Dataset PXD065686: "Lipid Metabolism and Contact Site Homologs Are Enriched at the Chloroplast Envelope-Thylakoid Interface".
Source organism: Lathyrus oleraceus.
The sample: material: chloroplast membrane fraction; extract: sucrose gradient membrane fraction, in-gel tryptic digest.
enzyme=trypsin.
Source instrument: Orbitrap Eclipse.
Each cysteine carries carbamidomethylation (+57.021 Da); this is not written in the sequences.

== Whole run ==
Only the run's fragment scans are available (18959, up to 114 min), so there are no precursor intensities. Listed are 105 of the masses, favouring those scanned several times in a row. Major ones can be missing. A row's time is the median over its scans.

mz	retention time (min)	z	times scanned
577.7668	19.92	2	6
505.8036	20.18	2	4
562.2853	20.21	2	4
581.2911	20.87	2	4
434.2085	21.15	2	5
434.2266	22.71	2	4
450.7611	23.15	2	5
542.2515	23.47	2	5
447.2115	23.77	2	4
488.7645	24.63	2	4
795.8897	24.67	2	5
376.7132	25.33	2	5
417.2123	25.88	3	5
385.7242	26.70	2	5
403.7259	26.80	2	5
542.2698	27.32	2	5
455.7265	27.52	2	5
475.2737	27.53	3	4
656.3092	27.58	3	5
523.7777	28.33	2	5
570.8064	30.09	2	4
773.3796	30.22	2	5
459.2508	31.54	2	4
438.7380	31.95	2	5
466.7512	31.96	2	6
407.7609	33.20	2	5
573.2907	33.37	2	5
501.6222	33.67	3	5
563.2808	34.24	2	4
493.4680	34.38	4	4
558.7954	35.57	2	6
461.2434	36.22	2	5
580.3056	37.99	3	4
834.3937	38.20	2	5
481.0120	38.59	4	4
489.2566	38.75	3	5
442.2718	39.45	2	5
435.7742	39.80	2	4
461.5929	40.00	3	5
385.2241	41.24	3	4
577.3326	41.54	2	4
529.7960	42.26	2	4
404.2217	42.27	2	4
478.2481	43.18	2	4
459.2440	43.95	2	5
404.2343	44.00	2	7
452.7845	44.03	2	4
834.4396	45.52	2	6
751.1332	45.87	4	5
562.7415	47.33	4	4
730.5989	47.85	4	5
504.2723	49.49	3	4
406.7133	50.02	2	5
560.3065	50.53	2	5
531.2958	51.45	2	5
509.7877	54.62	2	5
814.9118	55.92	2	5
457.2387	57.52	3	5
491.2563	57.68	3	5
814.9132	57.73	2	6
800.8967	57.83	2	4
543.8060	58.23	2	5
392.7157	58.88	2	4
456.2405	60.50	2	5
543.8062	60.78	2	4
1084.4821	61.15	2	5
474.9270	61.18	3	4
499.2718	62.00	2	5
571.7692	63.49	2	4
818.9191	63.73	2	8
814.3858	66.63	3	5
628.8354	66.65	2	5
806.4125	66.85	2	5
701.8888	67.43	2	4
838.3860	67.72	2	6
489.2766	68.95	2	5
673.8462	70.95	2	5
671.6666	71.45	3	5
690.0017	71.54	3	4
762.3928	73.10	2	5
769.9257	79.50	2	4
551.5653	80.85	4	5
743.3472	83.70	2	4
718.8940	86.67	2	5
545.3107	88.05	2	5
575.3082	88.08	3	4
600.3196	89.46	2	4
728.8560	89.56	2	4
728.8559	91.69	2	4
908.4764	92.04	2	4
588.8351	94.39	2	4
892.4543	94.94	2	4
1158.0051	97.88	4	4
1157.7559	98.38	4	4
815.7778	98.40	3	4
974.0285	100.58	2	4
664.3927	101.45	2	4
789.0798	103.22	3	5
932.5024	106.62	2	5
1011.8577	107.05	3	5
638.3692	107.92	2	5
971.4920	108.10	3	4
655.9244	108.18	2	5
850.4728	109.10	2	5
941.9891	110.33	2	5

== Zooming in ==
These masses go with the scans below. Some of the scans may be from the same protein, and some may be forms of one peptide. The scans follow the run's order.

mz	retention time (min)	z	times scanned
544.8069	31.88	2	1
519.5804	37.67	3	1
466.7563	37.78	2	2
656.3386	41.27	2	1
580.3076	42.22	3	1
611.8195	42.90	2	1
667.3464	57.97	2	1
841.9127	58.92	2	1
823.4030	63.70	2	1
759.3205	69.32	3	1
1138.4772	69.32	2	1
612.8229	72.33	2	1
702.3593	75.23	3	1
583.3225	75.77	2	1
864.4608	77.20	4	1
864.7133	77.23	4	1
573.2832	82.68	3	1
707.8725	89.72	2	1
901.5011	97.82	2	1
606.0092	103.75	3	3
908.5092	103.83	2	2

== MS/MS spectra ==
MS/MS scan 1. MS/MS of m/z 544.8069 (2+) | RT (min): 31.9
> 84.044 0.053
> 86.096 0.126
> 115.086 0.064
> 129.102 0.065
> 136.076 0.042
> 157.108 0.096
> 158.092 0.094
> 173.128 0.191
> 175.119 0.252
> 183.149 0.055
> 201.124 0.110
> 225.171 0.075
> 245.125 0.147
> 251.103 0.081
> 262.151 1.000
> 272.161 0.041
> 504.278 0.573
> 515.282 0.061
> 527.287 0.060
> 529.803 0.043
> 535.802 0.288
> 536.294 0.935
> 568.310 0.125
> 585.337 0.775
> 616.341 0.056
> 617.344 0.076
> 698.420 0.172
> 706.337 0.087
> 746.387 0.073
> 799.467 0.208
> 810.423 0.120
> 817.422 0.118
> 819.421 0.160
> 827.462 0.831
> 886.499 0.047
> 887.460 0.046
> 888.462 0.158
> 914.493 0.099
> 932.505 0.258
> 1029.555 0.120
Peak assignments: {"84.044": "E-H2O immonium", "86.096": "L/I immonium", "157.108": "y1-H2O+", "158.092": "y1-NH3+", "173.128": "internal LS-CO", "175.119": "y1+", "201.124": "internal LS", "245.125": "y2-NH3+", "262.151": "y2+", "504.278": "y4+", "535.802": "p-H2O++", "536.294": "p-NH3++", "568.310": "b5-NH3+", "585.337": "b5+", "698.420": "b6+", "706.337": "y6+", "799.467": "a7+", "819.421": "y7+", "827.462": "b7+", "886.499": "a8+", "914.493": "b8+", "932.505": "y8+"}
First choice: RLLSDLESR (confident)
From: TPM domain-containing protein (KIW84_064017, A0A9D4WBK9)

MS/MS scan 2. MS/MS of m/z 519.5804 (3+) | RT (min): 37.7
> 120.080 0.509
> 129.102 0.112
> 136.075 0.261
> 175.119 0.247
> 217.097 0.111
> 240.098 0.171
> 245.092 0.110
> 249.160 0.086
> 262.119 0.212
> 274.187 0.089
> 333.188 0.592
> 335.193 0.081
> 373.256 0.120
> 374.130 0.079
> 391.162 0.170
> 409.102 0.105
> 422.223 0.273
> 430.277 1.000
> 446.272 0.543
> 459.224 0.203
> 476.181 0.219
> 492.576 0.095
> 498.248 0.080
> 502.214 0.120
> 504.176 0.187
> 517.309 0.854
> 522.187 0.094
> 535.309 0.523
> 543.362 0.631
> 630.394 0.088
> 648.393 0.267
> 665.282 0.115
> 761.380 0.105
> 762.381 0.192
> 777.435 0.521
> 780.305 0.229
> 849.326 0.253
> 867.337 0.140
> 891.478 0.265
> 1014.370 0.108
Peak assignments: {"136.075": "Y immonium", "175.119": "y1+", "274.187": "y2+", "373.256": "y3+", "430.277": "y4+", "498.248": "p-CH4SO+++", "502.214": "b4+", "543.362": "y5+", "665.282": "b5+", "777.435": "y7+", "780.305": "b6+", "849.326": "b7-H2O+", "867.337": "b7+", "1014.370": "b8+"}
First choice: KDEEYDSM(ox)LGVVR (confident)
From: Gamma carbonic anhydrase 2 (KIW84_050530, A0A9D4WJY9)
Apparently also in the isolation window: FNEIISSTK, charge 2, m/z 519.78; its peaks: b2+ 262.119, y3+ 335.193, b3+ 391.162, y4+ 422.223, y5+ 535.309, y6+ 648.393, y8+ 891.478

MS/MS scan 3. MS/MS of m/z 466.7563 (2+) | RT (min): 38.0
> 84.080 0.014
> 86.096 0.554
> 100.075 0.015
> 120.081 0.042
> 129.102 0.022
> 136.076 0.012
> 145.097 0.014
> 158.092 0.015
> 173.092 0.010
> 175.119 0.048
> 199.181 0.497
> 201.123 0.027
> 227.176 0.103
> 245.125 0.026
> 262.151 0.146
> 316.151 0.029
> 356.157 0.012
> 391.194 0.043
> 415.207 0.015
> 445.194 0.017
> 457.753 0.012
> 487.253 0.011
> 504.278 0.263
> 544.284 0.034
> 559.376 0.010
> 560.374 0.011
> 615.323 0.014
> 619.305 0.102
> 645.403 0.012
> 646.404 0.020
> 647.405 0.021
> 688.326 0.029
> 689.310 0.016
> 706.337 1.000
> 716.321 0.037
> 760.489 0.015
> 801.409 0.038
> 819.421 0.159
Compared with scan 1, the neutral mass is about 156.10 Da lighter. Recurring here: scan 1's y1+, y2+, y4+, y6+ and y7+.
Peak assignments: {"86.096": "L/I immonium", "158.092": "y1-NH3+", "175.119": "y1+", "199.181": "a2+", "201.123": "internal LS", "227.176": "b2+", "245.125": "y2-NH3+", "262.151": "y2+", "316.151": "internal LSD", "391.194": "y3+", "445.194": "internal SDLE", "457.753": "p-H2O++", "487.253": "y4-NH3+", "504.278": "y4+", "619.305": "y5+", "688.326": "y6-H2O+", "689.310": "y6-NH3+", "706.337": "y6+", "801.409": "y7-H2O+", "819.421": "y7+"}
First choice: LLSDLESR (confident)
From: TPM domain-containing protein (KIW84_064017, A0A9D4WBK9)

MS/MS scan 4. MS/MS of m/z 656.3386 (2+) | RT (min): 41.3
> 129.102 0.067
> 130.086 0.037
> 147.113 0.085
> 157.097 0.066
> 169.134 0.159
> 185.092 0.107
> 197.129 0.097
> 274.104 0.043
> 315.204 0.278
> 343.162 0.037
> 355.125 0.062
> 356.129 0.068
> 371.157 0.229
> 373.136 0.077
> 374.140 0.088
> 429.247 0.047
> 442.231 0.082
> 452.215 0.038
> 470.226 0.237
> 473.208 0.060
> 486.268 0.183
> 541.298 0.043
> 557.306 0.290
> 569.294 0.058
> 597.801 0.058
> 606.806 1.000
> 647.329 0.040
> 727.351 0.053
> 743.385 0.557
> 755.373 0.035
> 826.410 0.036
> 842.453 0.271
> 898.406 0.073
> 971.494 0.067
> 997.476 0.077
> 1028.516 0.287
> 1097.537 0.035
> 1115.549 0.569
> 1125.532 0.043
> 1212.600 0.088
Peak assignments: {"129.102": "y1-H2O+", "130.086": "y1-NH3+", "147.113": "y1+", "157.097": "internal PS-CO", "169.134": "a2+", "185.092": "internal PS", "197.129": "b2+", "274.104": "internal SGE", "315.204": "y3+", "371.157": "internal PSGE", "429.247": "y4+", "442.231": "a5+", "452.215": "b5-H2O+", "470.226": "b5+", "486.268": "y5+", "541.298": "a6+", "557.306": "y6+", "569.294": "b6+", "597.801": "y12-H2O++", "606.806": "y12++", "647.329": "p-H2O++", "743.385": "y7+", "755.373": "b7+", "826.410": "b8+", "842.453": "y8+", "971.494": "y9+", "997.476": "b10+", "1028.516": "y10+", "1097.537": "y11-H2O+", "1115.549": "y11+", "1212.600": "y12+"}
First choice: VPSGEVWAGNPAK (confident)
From: Gamma carbonic anhydrase 2 (KIW84_050530, A0A9D4WJY9)

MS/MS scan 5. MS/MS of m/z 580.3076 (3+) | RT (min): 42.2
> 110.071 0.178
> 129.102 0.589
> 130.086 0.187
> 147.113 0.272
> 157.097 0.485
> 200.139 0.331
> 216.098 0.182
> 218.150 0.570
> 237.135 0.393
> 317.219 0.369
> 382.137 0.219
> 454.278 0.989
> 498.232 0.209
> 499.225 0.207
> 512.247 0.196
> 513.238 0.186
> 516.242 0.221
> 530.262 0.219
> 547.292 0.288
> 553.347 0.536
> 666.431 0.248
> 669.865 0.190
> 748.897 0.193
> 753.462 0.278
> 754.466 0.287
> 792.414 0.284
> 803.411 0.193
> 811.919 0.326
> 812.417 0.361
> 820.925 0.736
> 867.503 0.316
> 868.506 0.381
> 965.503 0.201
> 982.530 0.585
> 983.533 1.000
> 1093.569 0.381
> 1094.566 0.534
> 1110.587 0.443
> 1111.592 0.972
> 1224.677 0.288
Peak assignments: {"110.071": "H immonium", "129.102": "a2+", "130.086": "y1-NH3+", "147.113": "y1+", "157.097": "b2+", "200.139": "y2-H2O+", "216.098": "internal TN", "218.150": "y2+", "237.135": "internal VH", "317.219": "y3+", "454.278": "y4+", "498.232": "b6-H2O+", "516.242": "b6+", "553.347": "y5+", "666.431": "y6+", "753.462": "y7+", "867.503": "y8+", "965.503": "y9-NH3+", "982.530": "y9+", "1093.569": "y10-NH3+", "1110.587": "y10+"}
First choice: VGSGTNIQDNSLVHVAK (confident)
From: Gamma carbonic anhydrase 2 (KIW84_050530, A0A9D4WJY9)

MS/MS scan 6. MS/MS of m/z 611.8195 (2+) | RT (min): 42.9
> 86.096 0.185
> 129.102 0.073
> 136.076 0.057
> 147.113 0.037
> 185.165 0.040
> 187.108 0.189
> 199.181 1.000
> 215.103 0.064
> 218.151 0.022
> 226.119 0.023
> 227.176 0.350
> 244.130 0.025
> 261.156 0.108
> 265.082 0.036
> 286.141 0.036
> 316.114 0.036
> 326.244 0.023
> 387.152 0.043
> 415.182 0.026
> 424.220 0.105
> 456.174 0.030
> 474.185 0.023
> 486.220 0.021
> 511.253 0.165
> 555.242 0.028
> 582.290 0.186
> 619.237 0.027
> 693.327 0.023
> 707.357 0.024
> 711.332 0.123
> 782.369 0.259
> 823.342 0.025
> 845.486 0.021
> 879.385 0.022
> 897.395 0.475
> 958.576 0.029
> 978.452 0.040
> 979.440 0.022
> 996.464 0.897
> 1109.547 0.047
Peak assignments: {"86.096": "L/I immonium", "129.102": "y1-H2O+", "136.076": "Y immonium", "147.113": "y1+", "187.108": "internal VD-CO", "199.181": "a2+", "215.103": "internal VD", "227.176": "b2+", "244.130": "y2-NH3+", "261.156": "y2+", "286.141": "internal VDA", "316.114": "internal DAE", "326.244": "b3+", "387.152": "internal DAEA", "415.182": "internal VDAE", "424.220": "y3+", "511.253": "y4+", "582.290": "y5+", "693.327": "y6-H2O+", "711.332": "y6+", "782.369": "y7+", "879.385": "y8-H2O+", "897.395": "y8+", "978.452": "y9-H2O+", "979.440": "y9-NH3+", "996.464": "y9+", "1109.547": "y10+"}
First choice: LIVDAEASYNK (confident)
From: NADH dehydrogenase [ubiquinone] 1 beta subcomplex subunit 9 (KIW84_050111, A0A9D5A8Y8)

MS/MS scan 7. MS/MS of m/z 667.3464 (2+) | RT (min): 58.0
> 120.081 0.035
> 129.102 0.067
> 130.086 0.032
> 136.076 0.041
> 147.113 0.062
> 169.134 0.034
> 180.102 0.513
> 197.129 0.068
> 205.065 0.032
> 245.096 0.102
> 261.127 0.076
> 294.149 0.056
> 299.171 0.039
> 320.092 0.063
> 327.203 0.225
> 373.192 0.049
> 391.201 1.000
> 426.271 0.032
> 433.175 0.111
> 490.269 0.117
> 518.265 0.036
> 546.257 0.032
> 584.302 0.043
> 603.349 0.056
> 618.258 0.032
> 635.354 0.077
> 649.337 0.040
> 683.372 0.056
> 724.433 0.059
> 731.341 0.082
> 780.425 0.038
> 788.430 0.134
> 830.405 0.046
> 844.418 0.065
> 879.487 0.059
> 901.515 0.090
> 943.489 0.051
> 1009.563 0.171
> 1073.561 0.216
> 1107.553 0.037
Peak assignments: {"129.102": "y1-H2O+", "130.086": "y1-NH3+", "147.113": "y1+", "197.129": "b2-CH4SO+", "205.065": "internal M(ox)G", "245.096": "internal PM(ox)", "261.127": "b2+", "294.149": "y2+", "299.171": "internal LGQ", "320.092": "internal M(ox)GD", "327.203": "y3-CH4SO+", "373.192": "y3-H2O+", "391.201": "y3+", "426.271": "y4-CH4SO+", "433.175": "b4+", "490.269": "y4+", "518.265": "a5+", "546.257": "b5+", "603.349": "y5+", "724.433": "y7-CH4SO+", "731.341": "b7+", "780.425": "b8-CH4SO+", "788.430": "y7+", "844.418": "b8+", "879.487": "b9-CH4SO+", "901.515": "y8+", "943.489": "b9+", "1009.563": "y10-CH4SO+", "1073.561": "y10+"}
First choice: LM(ox)GDLGQIVPM(ox)K (confident)
From: NAD-dependent epimerase/dehydratase domain-containing protein (KIW84_061756, A0A9D4W523)

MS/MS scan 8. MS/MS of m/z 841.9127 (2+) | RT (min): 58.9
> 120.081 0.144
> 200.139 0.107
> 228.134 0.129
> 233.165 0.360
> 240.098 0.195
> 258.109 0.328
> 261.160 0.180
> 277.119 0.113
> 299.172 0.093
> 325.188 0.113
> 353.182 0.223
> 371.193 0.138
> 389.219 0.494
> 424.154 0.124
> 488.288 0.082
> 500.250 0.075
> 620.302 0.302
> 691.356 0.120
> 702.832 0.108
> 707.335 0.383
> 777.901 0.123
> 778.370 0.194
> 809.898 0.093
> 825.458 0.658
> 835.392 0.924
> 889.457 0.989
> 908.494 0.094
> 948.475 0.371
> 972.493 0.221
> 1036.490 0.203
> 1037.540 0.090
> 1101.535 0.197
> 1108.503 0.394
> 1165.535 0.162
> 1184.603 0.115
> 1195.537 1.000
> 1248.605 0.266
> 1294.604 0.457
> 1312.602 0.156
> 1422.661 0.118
Peak assignments: {"120.081": "F immonium", "200.139": "internal QV-CO", "228.134": "internal QV", "233.165": "a2+", "261.160": "b2+", "389.219": "b3+", "488.288": "b4+", "620.302": "y6+", "702.832": "y14-H2O++", "707.335": "y7+", "778.370": "y8+", "835.392": "y9+", "948.475": "y10+", "1108.503": "y11+", "1195.537": "y12+", "1294.604": "y13+", "1422.661": "y14+"}
First choice: FIQVSCLGASPSSSSR (confident)
From: NAD-dependent epimerase/dehydratase domain-containing protein (KIW84_061756, A0A9D4W523)
Apparently also in the isolation window: EQIFEM(ox)PTGGAAIM(ox)R, charge 2, m/z 841.90; its peaks: b2+ 258.109, b3+ 371.193, y7+ 691.356, y9+ 889.457, y10+ 1036.490, y11+ 1165.535, y12+ 1312.602

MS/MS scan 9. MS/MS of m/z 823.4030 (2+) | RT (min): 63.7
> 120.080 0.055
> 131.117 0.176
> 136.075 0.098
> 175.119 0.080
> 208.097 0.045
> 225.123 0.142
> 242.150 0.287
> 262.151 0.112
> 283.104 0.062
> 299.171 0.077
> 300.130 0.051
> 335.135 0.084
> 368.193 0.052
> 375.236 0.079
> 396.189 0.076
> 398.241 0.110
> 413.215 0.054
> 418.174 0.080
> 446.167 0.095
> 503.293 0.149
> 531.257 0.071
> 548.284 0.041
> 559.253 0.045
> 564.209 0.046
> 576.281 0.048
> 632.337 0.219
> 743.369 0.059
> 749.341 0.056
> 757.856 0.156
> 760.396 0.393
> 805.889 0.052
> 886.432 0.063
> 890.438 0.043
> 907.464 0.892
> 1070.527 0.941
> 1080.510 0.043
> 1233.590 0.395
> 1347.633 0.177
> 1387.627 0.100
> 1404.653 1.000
Peak assignments: {"120.080": "F immonium", "136.075": "Y immonium", "175.119": "y1+", "225.123": "b2-NH3+", "242.150": "b2+", "262.151": "y2+", "299.171": "b3+", "300.130": "internal QGN", "335.135": "internal GNY", "375.236": "y3+", "396.189": "b4-NH3+", "413.215": "b4+", "503.293": "y4+", "548.284": "a5+", "559.253": "b5-NH3+", "576.281": "b5+", "632.337": "y5+", "743.369": "y6-NH3+", "757.856": "y12-H2O++", "760.396": "y6+", "890.438": "y7-NH3+", "907.464": "y7+", "1070.527": "y8+", "1233.590": "y9+", "1347.633": "y10+", "1387.627": "y11-NH3+", "1404.653": "y11+"}
First choice: LQGNYYFQEQLSR (confident)
From: a variant or close relative of Gamma carbonic anhydrase 2 (KIW84_050530, A0A9D4WJY9)

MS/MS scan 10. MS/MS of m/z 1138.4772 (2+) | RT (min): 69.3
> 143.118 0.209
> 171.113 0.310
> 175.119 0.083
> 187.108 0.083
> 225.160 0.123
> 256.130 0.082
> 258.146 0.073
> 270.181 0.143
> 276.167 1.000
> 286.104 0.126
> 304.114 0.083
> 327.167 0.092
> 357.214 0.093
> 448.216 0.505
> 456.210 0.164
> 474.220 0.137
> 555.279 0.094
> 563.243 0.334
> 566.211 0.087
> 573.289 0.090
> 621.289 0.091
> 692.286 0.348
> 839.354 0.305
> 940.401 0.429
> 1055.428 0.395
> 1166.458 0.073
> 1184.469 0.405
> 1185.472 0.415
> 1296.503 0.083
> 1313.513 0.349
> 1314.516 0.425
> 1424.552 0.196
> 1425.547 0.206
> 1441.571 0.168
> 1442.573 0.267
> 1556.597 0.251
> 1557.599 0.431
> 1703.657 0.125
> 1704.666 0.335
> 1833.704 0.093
Peak assignments: {"143.118": "a2+", "171.113": "b2+", "175.119": "y1+", "187.108": "internal VS", "258.146": "internal AVS", "270.181": "b3+", "276.167": "y2+", "286.104": "internal SSE-H2O", "304.114": "internal SSE", "357.214": "b4+", "448.216": "y4+", "555.279": "b6-H2O+", "563.243": "y5+", "573.289": "b6+", "692.286": "y6+", "839.354": "y7+", "940.401": "y8+", "1055.428": "y9+", "1166.458": "y10-H2O+", "1184.469": "y10+", "1185.472": "y10+ 13C", "1313.513": "y11+", "1314.516": "y11+ 13C", "1424.552": "y12-NH3+", "1425.547": "y12-NH3+ 13C", "1441.571": "y12+", "1442.573": "y12+ 13C", "1556.597": "y13+", "1557.599": "y13+ 13C", "1703.657": "y14+"}
First choice: VAVSSEFDQEEDTFEDGDTR (confident)
From: RNA-binding protein cp29b (KIW84_061957, A0A9D4W3X4)

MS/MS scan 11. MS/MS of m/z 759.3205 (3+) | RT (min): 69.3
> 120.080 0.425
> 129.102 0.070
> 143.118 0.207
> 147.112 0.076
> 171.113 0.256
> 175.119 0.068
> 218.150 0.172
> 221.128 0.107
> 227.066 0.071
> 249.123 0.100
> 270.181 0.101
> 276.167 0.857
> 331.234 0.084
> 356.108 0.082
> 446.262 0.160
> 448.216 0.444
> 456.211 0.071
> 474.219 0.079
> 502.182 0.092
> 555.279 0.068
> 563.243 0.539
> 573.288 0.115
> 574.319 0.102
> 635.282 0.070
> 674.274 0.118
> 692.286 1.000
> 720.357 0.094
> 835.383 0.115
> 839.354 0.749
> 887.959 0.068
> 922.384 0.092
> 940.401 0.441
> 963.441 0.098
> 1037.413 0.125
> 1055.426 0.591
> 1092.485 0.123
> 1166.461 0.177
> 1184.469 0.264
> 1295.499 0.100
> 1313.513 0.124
Same neutral mass as scan 10, in a different charge state and at about the same time. The peaks in common include that scan's y4+, y5+, y6+, y7+, y8+, y9+, y10+ and y11+.
Peak assignments: {"120.080": "F immonium", "143.118": "a2+", "171.113": "b2+", "175.119": "y1+", "221.128": "internal TF-CO", "249.123": "internal TF", "270.181": "b3+", "276.167": "y2+", "448.216": "y4+", "502.182": "internal DQEE", "555.279": "b6-H2O+", "563.243": "y5+", "573.288": "b6+", "674.274": "y6-H2O+", "692.286": "y6+", "720.357": "b7+", "835.383": "b8+", "839.354": "y7+", "922.384": "y8-H2O+", "940.401": "y8+", "963.441": "b9+", "1037.413": "y9-H2O+", "1055.426": "y9+", "1092.485": "b10+", "1166.461": "y10-H2O+", "1184.469": "y10+", "1295.499": "y11-H2O+", "1313.513": "y11+"}
First choice: VAVSSEFDQEEDTFEDGDTR (confident)
From: RNA-binding protein cp29b (KIW84_061957, A0A9D4W3X4)

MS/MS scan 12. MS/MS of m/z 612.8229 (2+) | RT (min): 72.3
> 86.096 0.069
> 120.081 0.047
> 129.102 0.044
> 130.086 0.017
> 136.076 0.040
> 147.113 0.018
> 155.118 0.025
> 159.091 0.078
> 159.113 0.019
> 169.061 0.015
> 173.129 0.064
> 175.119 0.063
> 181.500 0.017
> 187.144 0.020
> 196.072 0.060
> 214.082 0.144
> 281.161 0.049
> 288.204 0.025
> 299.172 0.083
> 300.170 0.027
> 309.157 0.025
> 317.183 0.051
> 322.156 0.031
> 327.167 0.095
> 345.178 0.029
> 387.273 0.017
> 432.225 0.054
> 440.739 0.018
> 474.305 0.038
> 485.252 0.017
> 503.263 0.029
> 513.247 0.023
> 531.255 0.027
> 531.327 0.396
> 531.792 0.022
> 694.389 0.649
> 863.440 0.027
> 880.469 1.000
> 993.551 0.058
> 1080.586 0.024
Peak assignments: {"86.096": "L/I immonium", "136.076": "Y immonium", "159.091": "W immonium", "175.119": "y1+", "214.082": "b3-H2O+", "288.204": "y2+", "300.170": "internal IW", "317.183": "a4+", "327.167": "b4-H2O+", "345.178": "b4+", "387.273": "y3+", "432.225": "y7-NH3++", "440.739": "y7++", "474.305": "y4+", "503.263": "a5+", "513.247": "b5-H2O+", "531.255": "b5+", "531.327": "y5+", "531.792": "y9-H2O++", "694.389": "y6+", "863.440": "y7-NH3+", "880.469": "y7+", "993.551": "y8+", "1080.586": "y9+"}
First choice: GSSIWYGSVLR (confident)
From: Gamma carbonic anhydrase 2 (KIW84_050530, A0A9D4WJY9)

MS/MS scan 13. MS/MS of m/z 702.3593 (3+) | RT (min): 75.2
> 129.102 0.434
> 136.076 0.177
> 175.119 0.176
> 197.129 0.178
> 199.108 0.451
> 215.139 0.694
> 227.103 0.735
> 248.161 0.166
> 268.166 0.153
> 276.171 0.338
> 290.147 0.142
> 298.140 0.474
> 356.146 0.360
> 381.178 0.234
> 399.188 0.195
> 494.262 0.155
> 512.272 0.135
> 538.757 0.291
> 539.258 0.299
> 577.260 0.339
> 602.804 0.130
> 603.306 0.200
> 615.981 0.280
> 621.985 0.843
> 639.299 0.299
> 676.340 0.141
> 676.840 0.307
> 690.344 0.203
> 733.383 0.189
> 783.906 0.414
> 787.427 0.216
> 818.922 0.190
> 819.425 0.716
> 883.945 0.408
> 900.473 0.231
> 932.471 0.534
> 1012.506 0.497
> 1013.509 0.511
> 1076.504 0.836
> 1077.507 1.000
Peak assignments: {"175.119": "y1+", "215.139": "a2+", "290.147": "y2+", "298.140": "internal PEA", "399.188": "internal PEAT", "512.272": "internal PEATI", "538.757": "y10++", "539.258": "y10++ 13C", "577.260": "y5+", "602.804": "y11++", "676.340": "y12++", "690.344": "y6+", "818.922": "y15++", "1012.506": "y10-CH4SO+", "1013.509": "y10-CH4SO+ 13C", "1076.504": "y10+", "1077.507": "y10+ 13C"}
First choice: ELPEATIFKPAAM(ox)IGTEDR (probable)
From: NAD-dependent epimerase/dehydratase domain-containing protein (KIW84_061756, A0A9D4W523)

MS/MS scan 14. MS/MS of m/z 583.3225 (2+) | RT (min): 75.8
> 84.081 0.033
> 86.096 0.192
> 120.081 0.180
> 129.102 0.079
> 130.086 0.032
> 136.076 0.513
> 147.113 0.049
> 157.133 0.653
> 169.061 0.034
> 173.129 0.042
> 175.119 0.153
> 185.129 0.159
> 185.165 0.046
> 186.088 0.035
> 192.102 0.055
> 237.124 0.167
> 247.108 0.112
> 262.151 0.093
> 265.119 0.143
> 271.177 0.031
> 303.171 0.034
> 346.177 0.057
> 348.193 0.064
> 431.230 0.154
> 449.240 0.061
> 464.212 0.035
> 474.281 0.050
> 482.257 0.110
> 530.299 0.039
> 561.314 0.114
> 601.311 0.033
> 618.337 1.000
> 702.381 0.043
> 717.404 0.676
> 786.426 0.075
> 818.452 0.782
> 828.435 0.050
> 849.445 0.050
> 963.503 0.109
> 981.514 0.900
Peak assignments: {"86.096": "L/I immonium", "136.076": "Y immonium", "157.133": "a2+", "175.119": "y1+", "185.129": "b2+", "237.124": "internal YT-CO", "247.108": "internal YT-H2O", "265.119": "internal YT", "271.177": "y2-NH3+", "348.193": "b3+", "431.230": "b4-H2O+", "449.240": "b4+", "474.281": "y3+", "482.257": "y8-H2O++", "530.299": "b5-H2O+", "561.314": "y4+", "601.311": "y5-NH3+", "618.337": "y5+", "717.404": "y6+", "818.452": "y7+", "963.503": "y8-H2O+", "981.514": "y8+"}
First choice: AIYTVGSWIR (confident)
From: Gamma carbonic anhydrase 2 (KIW84_050530, A0A9D4WJY9)

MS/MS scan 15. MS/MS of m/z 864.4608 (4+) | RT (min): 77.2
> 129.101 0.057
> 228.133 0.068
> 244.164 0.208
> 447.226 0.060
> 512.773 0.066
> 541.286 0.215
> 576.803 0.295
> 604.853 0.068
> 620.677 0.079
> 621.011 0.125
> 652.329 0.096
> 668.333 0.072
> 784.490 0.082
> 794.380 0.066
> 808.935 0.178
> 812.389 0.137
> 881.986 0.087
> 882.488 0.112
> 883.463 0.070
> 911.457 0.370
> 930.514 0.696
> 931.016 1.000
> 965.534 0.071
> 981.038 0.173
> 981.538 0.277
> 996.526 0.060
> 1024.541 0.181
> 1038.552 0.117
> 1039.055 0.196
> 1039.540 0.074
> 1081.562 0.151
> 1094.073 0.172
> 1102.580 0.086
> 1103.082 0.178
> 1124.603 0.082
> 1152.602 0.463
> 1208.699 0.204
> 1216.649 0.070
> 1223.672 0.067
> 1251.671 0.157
Peak assignments: {"129.101": "y1-H2O+", "228.133": "internal VQ", "244.164": "y2+", "447.226": "b9-H2O++", "512.773": "b10++", "541.286": "b11++", "576.803": "b12++", "604.853": "y11++", "620.677": "y17+++", "621.011": "y17+++ 13C", "652.329": "internal PPETNL", "668.333": "b6+", "784.490": "y7+", "794.380": "b8-H2O+", "812.389": "b8+", "881.986": "y16++", "882.488": "y16++ 13C", "883.463": "a9+", "911.457": "b9+", "930.514": "y17++", "931.016": "y17++ 13C", "981.038": "y18++", "981.538": "y18++ 13C", "1024.541": "b10+", "1038.552": "y19++", "1039.055": "y19++ 13C", "1081.562": "b11+", "1094.073": "y20-NH3++", "1102.580": "y20++", "1103.082": "y20++ 13C", "1124.603": "a12+", "1152.602": "b12+", "1208.699": "y11+", "1223.672": "a13+", "1251.671": "b13+"}
First choice: VARPEDGSVLGAVQDTPPETNLPNNVVVDKVPK (probable)
From: Gamma carbonic anhydrase 1 (KIW84_024584, A0A9D4YGX2)

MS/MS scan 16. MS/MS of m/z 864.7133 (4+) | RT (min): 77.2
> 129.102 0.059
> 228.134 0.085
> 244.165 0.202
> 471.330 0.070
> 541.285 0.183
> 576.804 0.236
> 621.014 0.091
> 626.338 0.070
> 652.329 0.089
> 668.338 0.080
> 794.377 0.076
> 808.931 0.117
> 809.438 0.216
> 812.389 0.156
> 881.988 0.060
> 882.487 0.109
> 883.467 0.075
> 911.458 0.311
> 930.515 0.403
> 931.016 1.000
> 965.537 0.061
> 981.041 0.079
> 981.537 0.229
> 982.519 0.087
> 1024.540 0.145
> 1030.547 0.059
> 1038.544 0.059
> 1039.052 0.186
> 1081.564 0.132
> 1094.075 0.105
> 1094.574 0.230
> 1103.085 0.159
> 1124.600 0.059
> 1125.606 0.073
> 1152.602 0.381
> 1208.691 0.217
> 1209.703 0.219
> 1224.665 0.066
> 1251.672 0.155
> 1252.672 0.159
Peak assignments: {"129.102": "y1-H2O+", "228.134": "internal VQ", "244.165": "y2+", "471.330": "y4+", "541.285": "b11++", "576.804": "b12++", "626.338": "b13++", "652.329": "internal PPETNL", "668.338": "b6+", "794.377": "b8-H2O+", "812.389": "b8+", "881.988": "y16++", "882.487": "y16++ 13C", "883.467": "a9+", "911.458": "b9+", "930.515": "y17++", "931.016": "y17++ 13C", "981.041": "y18++", "981.537": "y18++ 13C", "1024.540": "b10+", "1038.544": "y19++", "1039.052": "y19++ 13C", "1081.564": "b11+", "1094.075": "y20-NH3++", "1094.574": "y20-NH3++ 13C", "1124.600": "a12+", "1125.606": "a12+ 13C", "1152.602": "b12+", "1208.691": "y11+", "1209.703": "y11+ 13C", "1251.672": "b13+", "1252.672": "b13+ 13C"}
First choice: VARPEDGSVLGAVQDTPPETNLPNNVVVDKVPK picked at isotope +1 (probable)
From: Gamma carbonic anhydrase 1 (KIW84_024584, A0A9D4YGX2)

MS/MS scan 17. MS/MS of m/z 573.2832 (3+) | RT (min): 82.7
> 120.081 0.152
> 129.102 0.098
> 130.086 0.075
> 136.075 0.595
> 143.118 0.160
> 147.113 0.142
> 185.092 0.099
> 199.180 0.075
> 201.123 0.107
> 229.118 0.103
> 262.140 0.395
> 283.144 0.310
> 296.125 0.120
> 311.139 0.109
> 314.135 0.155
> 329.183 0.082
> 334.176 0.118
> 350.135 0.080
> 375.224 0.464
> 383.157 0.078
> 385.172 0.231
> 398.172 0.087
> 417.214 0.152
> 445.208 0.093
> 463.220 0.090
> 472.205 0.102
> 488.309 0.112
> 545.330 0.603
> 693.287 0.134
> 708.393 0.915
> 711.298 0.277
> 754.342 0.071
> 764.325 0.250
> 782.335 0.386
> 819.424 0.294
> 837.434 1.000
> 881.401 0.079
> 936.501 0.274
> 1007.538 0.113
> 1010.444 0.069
Peak assignments: none
First choice: unassigned

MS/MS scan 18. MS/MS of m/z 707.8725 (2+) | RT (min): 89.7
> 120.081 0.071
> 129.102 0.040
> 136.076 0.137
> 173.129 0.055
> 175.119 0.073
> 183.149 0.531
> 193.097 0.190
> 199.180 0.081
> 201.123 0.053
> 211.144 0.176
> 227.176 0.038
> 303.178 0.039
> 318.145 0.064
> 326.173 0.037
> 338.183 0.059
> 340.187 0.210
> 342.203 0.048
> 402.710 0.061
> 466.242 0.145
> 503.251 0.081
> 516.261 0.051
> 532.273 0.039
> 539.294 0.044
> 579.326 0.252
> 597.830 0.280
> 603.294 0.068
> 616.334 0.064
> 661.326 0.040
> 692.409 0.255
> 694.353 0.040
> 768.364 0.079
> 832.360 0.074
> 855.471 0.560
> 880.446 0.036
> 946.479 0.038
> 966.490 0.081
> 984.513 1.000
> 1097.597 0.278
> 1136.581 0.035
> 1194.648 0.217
Peak assignments: {"136.076": "Y immonium", "175.119": "y1+", "183.149": "internal PI-CO", "193.097": "a2+", "199.180": "internal LI-CO", "211.144": "internal PI", "227.176": "internal LI", "318.145": "b3+", "338.183": "y2+", "340.187": "internal PIE", "466.242": "y3+", "503.251": "internal YPIE", "579.326": "y4+", "597.830": "y9++", "616.334": "internal PIEYL", "692.409": "y5+", "855.471": "y6+", "984.513": "y7+", "1097.597": "y8+", "1194.648": "y9+"}
First choice: GYPIEYLIQYR (confident)
From: NAD-dependent epimerase/dehydratase domain-containing protein (KIW84_061756, A0A9D4W523)

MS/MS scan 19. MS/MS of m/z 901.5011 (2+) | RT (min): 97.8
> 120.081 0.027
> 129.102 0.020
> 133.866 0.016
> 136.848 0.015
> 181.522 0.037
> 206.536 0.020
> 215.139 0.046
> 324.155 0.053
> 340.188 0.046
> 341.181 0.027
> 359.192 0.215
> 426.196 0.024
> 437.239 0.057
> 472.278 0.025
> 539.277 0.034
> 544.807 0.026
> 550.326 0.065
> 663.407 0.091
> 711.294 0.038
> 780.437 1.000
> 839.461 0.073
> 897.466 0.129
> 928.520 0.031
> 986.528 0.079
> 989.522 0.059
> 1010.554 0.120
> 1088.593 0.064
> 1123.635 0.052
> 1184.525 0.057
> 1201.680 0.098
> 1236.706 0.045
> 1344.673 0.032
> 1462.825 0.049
Peak assignments: {"129.102": "y1-H2O+", "215.139": "a2+", "324.155": "internal PPE", "340.188": "b3+", "341.181": "y3-H2O+", "359.192": "y3+", "426.196": "internal PDNV", "437.239": "b4+", "472.278": "y4+", "550.326": "internal PPELI", "663.407": "internal PPELIL", "780.437": "y14++", "897.466": "y8+", "1010.554": "y9+", "1123.635": "y10+", "1236.706": "y11+", "1462.825": "y13+"}
First choice: EIPPELILPDNVLPDK (confident)
From: a variant or close relative of Gamma carbonic anhydrase 2 (KIW84_050530, A0A9D4WJY9)

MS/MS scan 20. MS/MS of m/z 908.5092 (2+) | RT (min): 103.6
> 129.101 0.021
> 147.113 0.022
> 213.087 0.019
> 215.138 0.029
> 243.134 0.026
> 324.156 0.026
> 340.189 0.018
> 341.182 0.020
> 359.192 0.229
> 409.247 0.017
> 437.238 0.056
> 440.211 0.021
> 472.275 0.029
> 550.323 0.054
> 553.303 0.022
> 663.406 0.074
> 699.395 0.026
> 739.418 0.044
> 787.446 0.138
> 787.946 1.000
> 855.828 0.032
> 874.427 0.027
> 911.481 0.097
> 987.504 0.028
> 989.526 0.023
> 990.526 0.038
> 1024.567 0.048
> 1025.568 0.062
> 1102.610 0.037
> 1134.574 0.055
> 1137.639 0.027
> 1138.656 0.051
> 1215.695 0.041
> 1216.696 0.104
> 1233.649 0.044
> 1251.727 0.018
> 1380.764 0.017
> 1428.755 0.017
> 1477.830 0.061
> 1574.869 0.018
Peak assignments: {"129.101": "y1-H2O+", "147.113": "y1+", "215.138": "a2+", "243.134": "b2+", "324.156": "internal PPE", "340.189": "b3+", "341.182": "y3-H2O+", "359.192": "y3+", "409.247": "a4+", "437.238": "b4+", "440.211": "internal LPDN", "472.275": "y4+", "550.323": "internal PPELI", "663.406": "internal PPELIL", "699.395": "y6+", "787.446": "y14++", "911.481": "y8+", "1024.567": "y9+"}
First choice: EIPPELILPDNILPDK (confident)
From: Gamma carbonic anhydrase 2 (KIW84_050530, A0A9D4WJY9)
Apparently also in the isolation window: DNAPSVVFIDELDAVGR, charge 2, m/z 908.96; its peaks: y8+ 874.427, y9+ 987.504, y10+ 1134.574, y11+ 1233.649

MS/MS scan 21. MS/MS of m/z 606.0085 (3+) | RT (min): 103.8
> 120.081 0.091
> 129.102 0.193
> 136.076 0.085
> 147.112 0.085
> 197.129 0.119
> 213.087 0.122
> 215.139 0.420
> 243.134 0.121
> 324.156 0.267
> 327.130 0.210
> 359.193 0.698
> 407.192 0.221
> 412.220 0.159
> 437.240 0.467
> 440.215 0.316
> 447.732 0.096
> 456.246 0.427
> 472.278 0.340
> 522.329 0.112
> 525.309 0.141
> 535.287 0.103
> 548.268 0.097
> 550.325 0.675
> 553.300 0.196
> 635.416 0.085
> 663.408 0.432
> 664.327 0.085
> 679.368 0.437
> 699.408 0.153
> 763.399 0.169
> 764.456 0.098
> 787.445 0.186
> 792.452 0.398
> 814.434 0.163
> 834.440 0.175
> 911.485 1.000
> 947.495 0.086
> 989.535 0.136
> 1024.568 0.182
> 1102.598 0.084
The same neutral mass as scan 20, in a different charge state and at about the same time. The peaks in common include scan 20's b4+, y1+, y3+, y4+, y6+, y8+, y9+ and y14++.
Peak assignments: {"129.102": "y1-H2O+", "147.112": "y1+", "213.087": "internal PD", "215.139": "a2+", "243.134": "b2+", "324.156": "internal PPE", "327.130": "internal PDN", "359.193": "y3+", "437.240": "b4+", "440.215": "internal LPDN", "447.732": "y8-NH3++", "456.246": "y8++", "472.278": "y4+", "548.268": "b5-H2O+", "550.325": "internal PPELI", "553.300": "internal PDNIL", "663.408": "internal PPELIL", "679.368": "b6+", "699.408": "y6+", "764.456": "a7+", "787.445": "y14++", "792.452": "b7+", "814.434": "y7+", "911.485": "y8+", "1024.568": "y9+"}
First choice: EIPPELILPDNILPDK (confident)
From: Gamma carbonic anhydrase 2 (KIW84_050530, A0A9D4WJY9)

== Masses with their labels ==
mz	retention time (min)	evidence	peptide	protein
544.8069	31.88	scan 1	RLLSDLESR	TPM domain-containing protein (A0A9D4WBK9)
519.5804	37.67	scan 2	KDEEYDSM(ox)LGVVR	Gamma carbonic anhydrase 2 (A0A9D4WJY9)
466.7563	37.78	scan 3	LLSDLESR	TPM domain-containing protein (A0A9D4WBK9)
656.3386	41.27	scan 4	VPSGEVWAGNPAK	Gamma carbonic anhydrase 2 (A0A9D4WJY9)
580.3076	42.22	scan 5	VGSGTNIQDNSLVHVAK	Gamma carbonic anhydrase 2 (A0A9D4WJY9)
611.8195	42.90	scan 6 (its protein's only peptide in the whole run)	LIVDAEASYNK	NADH dehydrogenase [ubiquinone] 1 beta subcomplex subunit 9 (A0A9D5A8Y8) (rests on one peptide)
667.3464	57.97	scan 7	LM(ox)GDLGQIVPM(ox)K	NAD-dependent epimerase/dehydratase domain-containing protein (A0A9D4W523)
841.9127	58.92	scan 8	FIQVSCLGASPSSSSR	NAD-dependent epimerase/dehydratase domain-containing protein (A0A9D4W523)
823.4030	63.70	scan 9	LQGNYYFQEQLSR	a variant or close relative of Gamma carbonic anhydrase 2 (A0A9D4WJY9)
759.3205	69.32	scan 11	VAVSSEFDQEEDTFEDGDTR	RNA-binding protein cp29b (A0A9D4W3X4)
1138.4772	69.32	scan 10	VAVSSEFDQEEDTFEDGDTR	RNA-binding protein cp29b (A0A9D4W3X4)
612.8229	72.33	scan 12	GSSIWYGSVLR	Gamma carbonic anhydrase 2 (A0A9D4WJY9)
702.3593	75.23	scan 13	ELPEATIFKPAAM(ox)IGTEDR	NAD-dependent epimerase/dehydratase domain-containing protein (A0A9D4W523)
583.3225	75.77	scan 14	AIYTVGSWIR	Gamma carbonic anhydrase 2 (A0A9D4WJY9)
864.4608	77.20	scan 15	VARPEDGSVLGAVQDTPPETNLPNNVVVDKVPK	Gamma carbonic anhydrase 1 (A0A9D4YGX2)
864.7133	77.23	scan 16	VARPEDGSVLGAVQDTPPETNLPNNVVVDKVPK picked at isotope +1	Gamma carbonic anhydrase 1 (A0A9D4YGX2)
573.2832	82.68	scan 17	unassigned	-
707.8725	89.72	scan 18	GYPIEYLIQYR	NAD-dependent epimerase/dehydratase domain-containing protein (A0A9D4W523)
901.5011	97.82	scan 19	EIPPELILPDNVLPDK	a variant or close relative of Gamma carbonic anhydrase 2 (A0A9D4WJY9)
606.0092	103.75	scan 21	EIPPELILPDNILPDK	Gamma carbonic anhydrase 2 (A0A9D4WJY9)
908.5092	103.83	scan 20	EIPPELILPDNILPDK	Gamma carbonic anhydrase 2 (A0A9D4WJY9)

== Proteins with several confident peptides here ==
- Scans 1 and 3: 2 peptides of TPM domain-containing protein (KIW84_064017, A0A9D4WBK9). These scans cover residues 121-129 of its 289 residues.
- Scans 2, 4, 5, 9, 12, 14, 19, 20 and 21: 8 peptides of Gamma carbonic anhydrase 2 (KIW84_050530, A0A9D4WJY9) or of its close relatives.
- Scans 7, 8, 13 and 18: 4 peptides of NAD-dependent epimerase/dehydratase domain-containing protein (KIW84_061756, A0A9D4W523). These scans cover residues 124-135, 193-208, 223-241 and 385-395 of its 415 residues.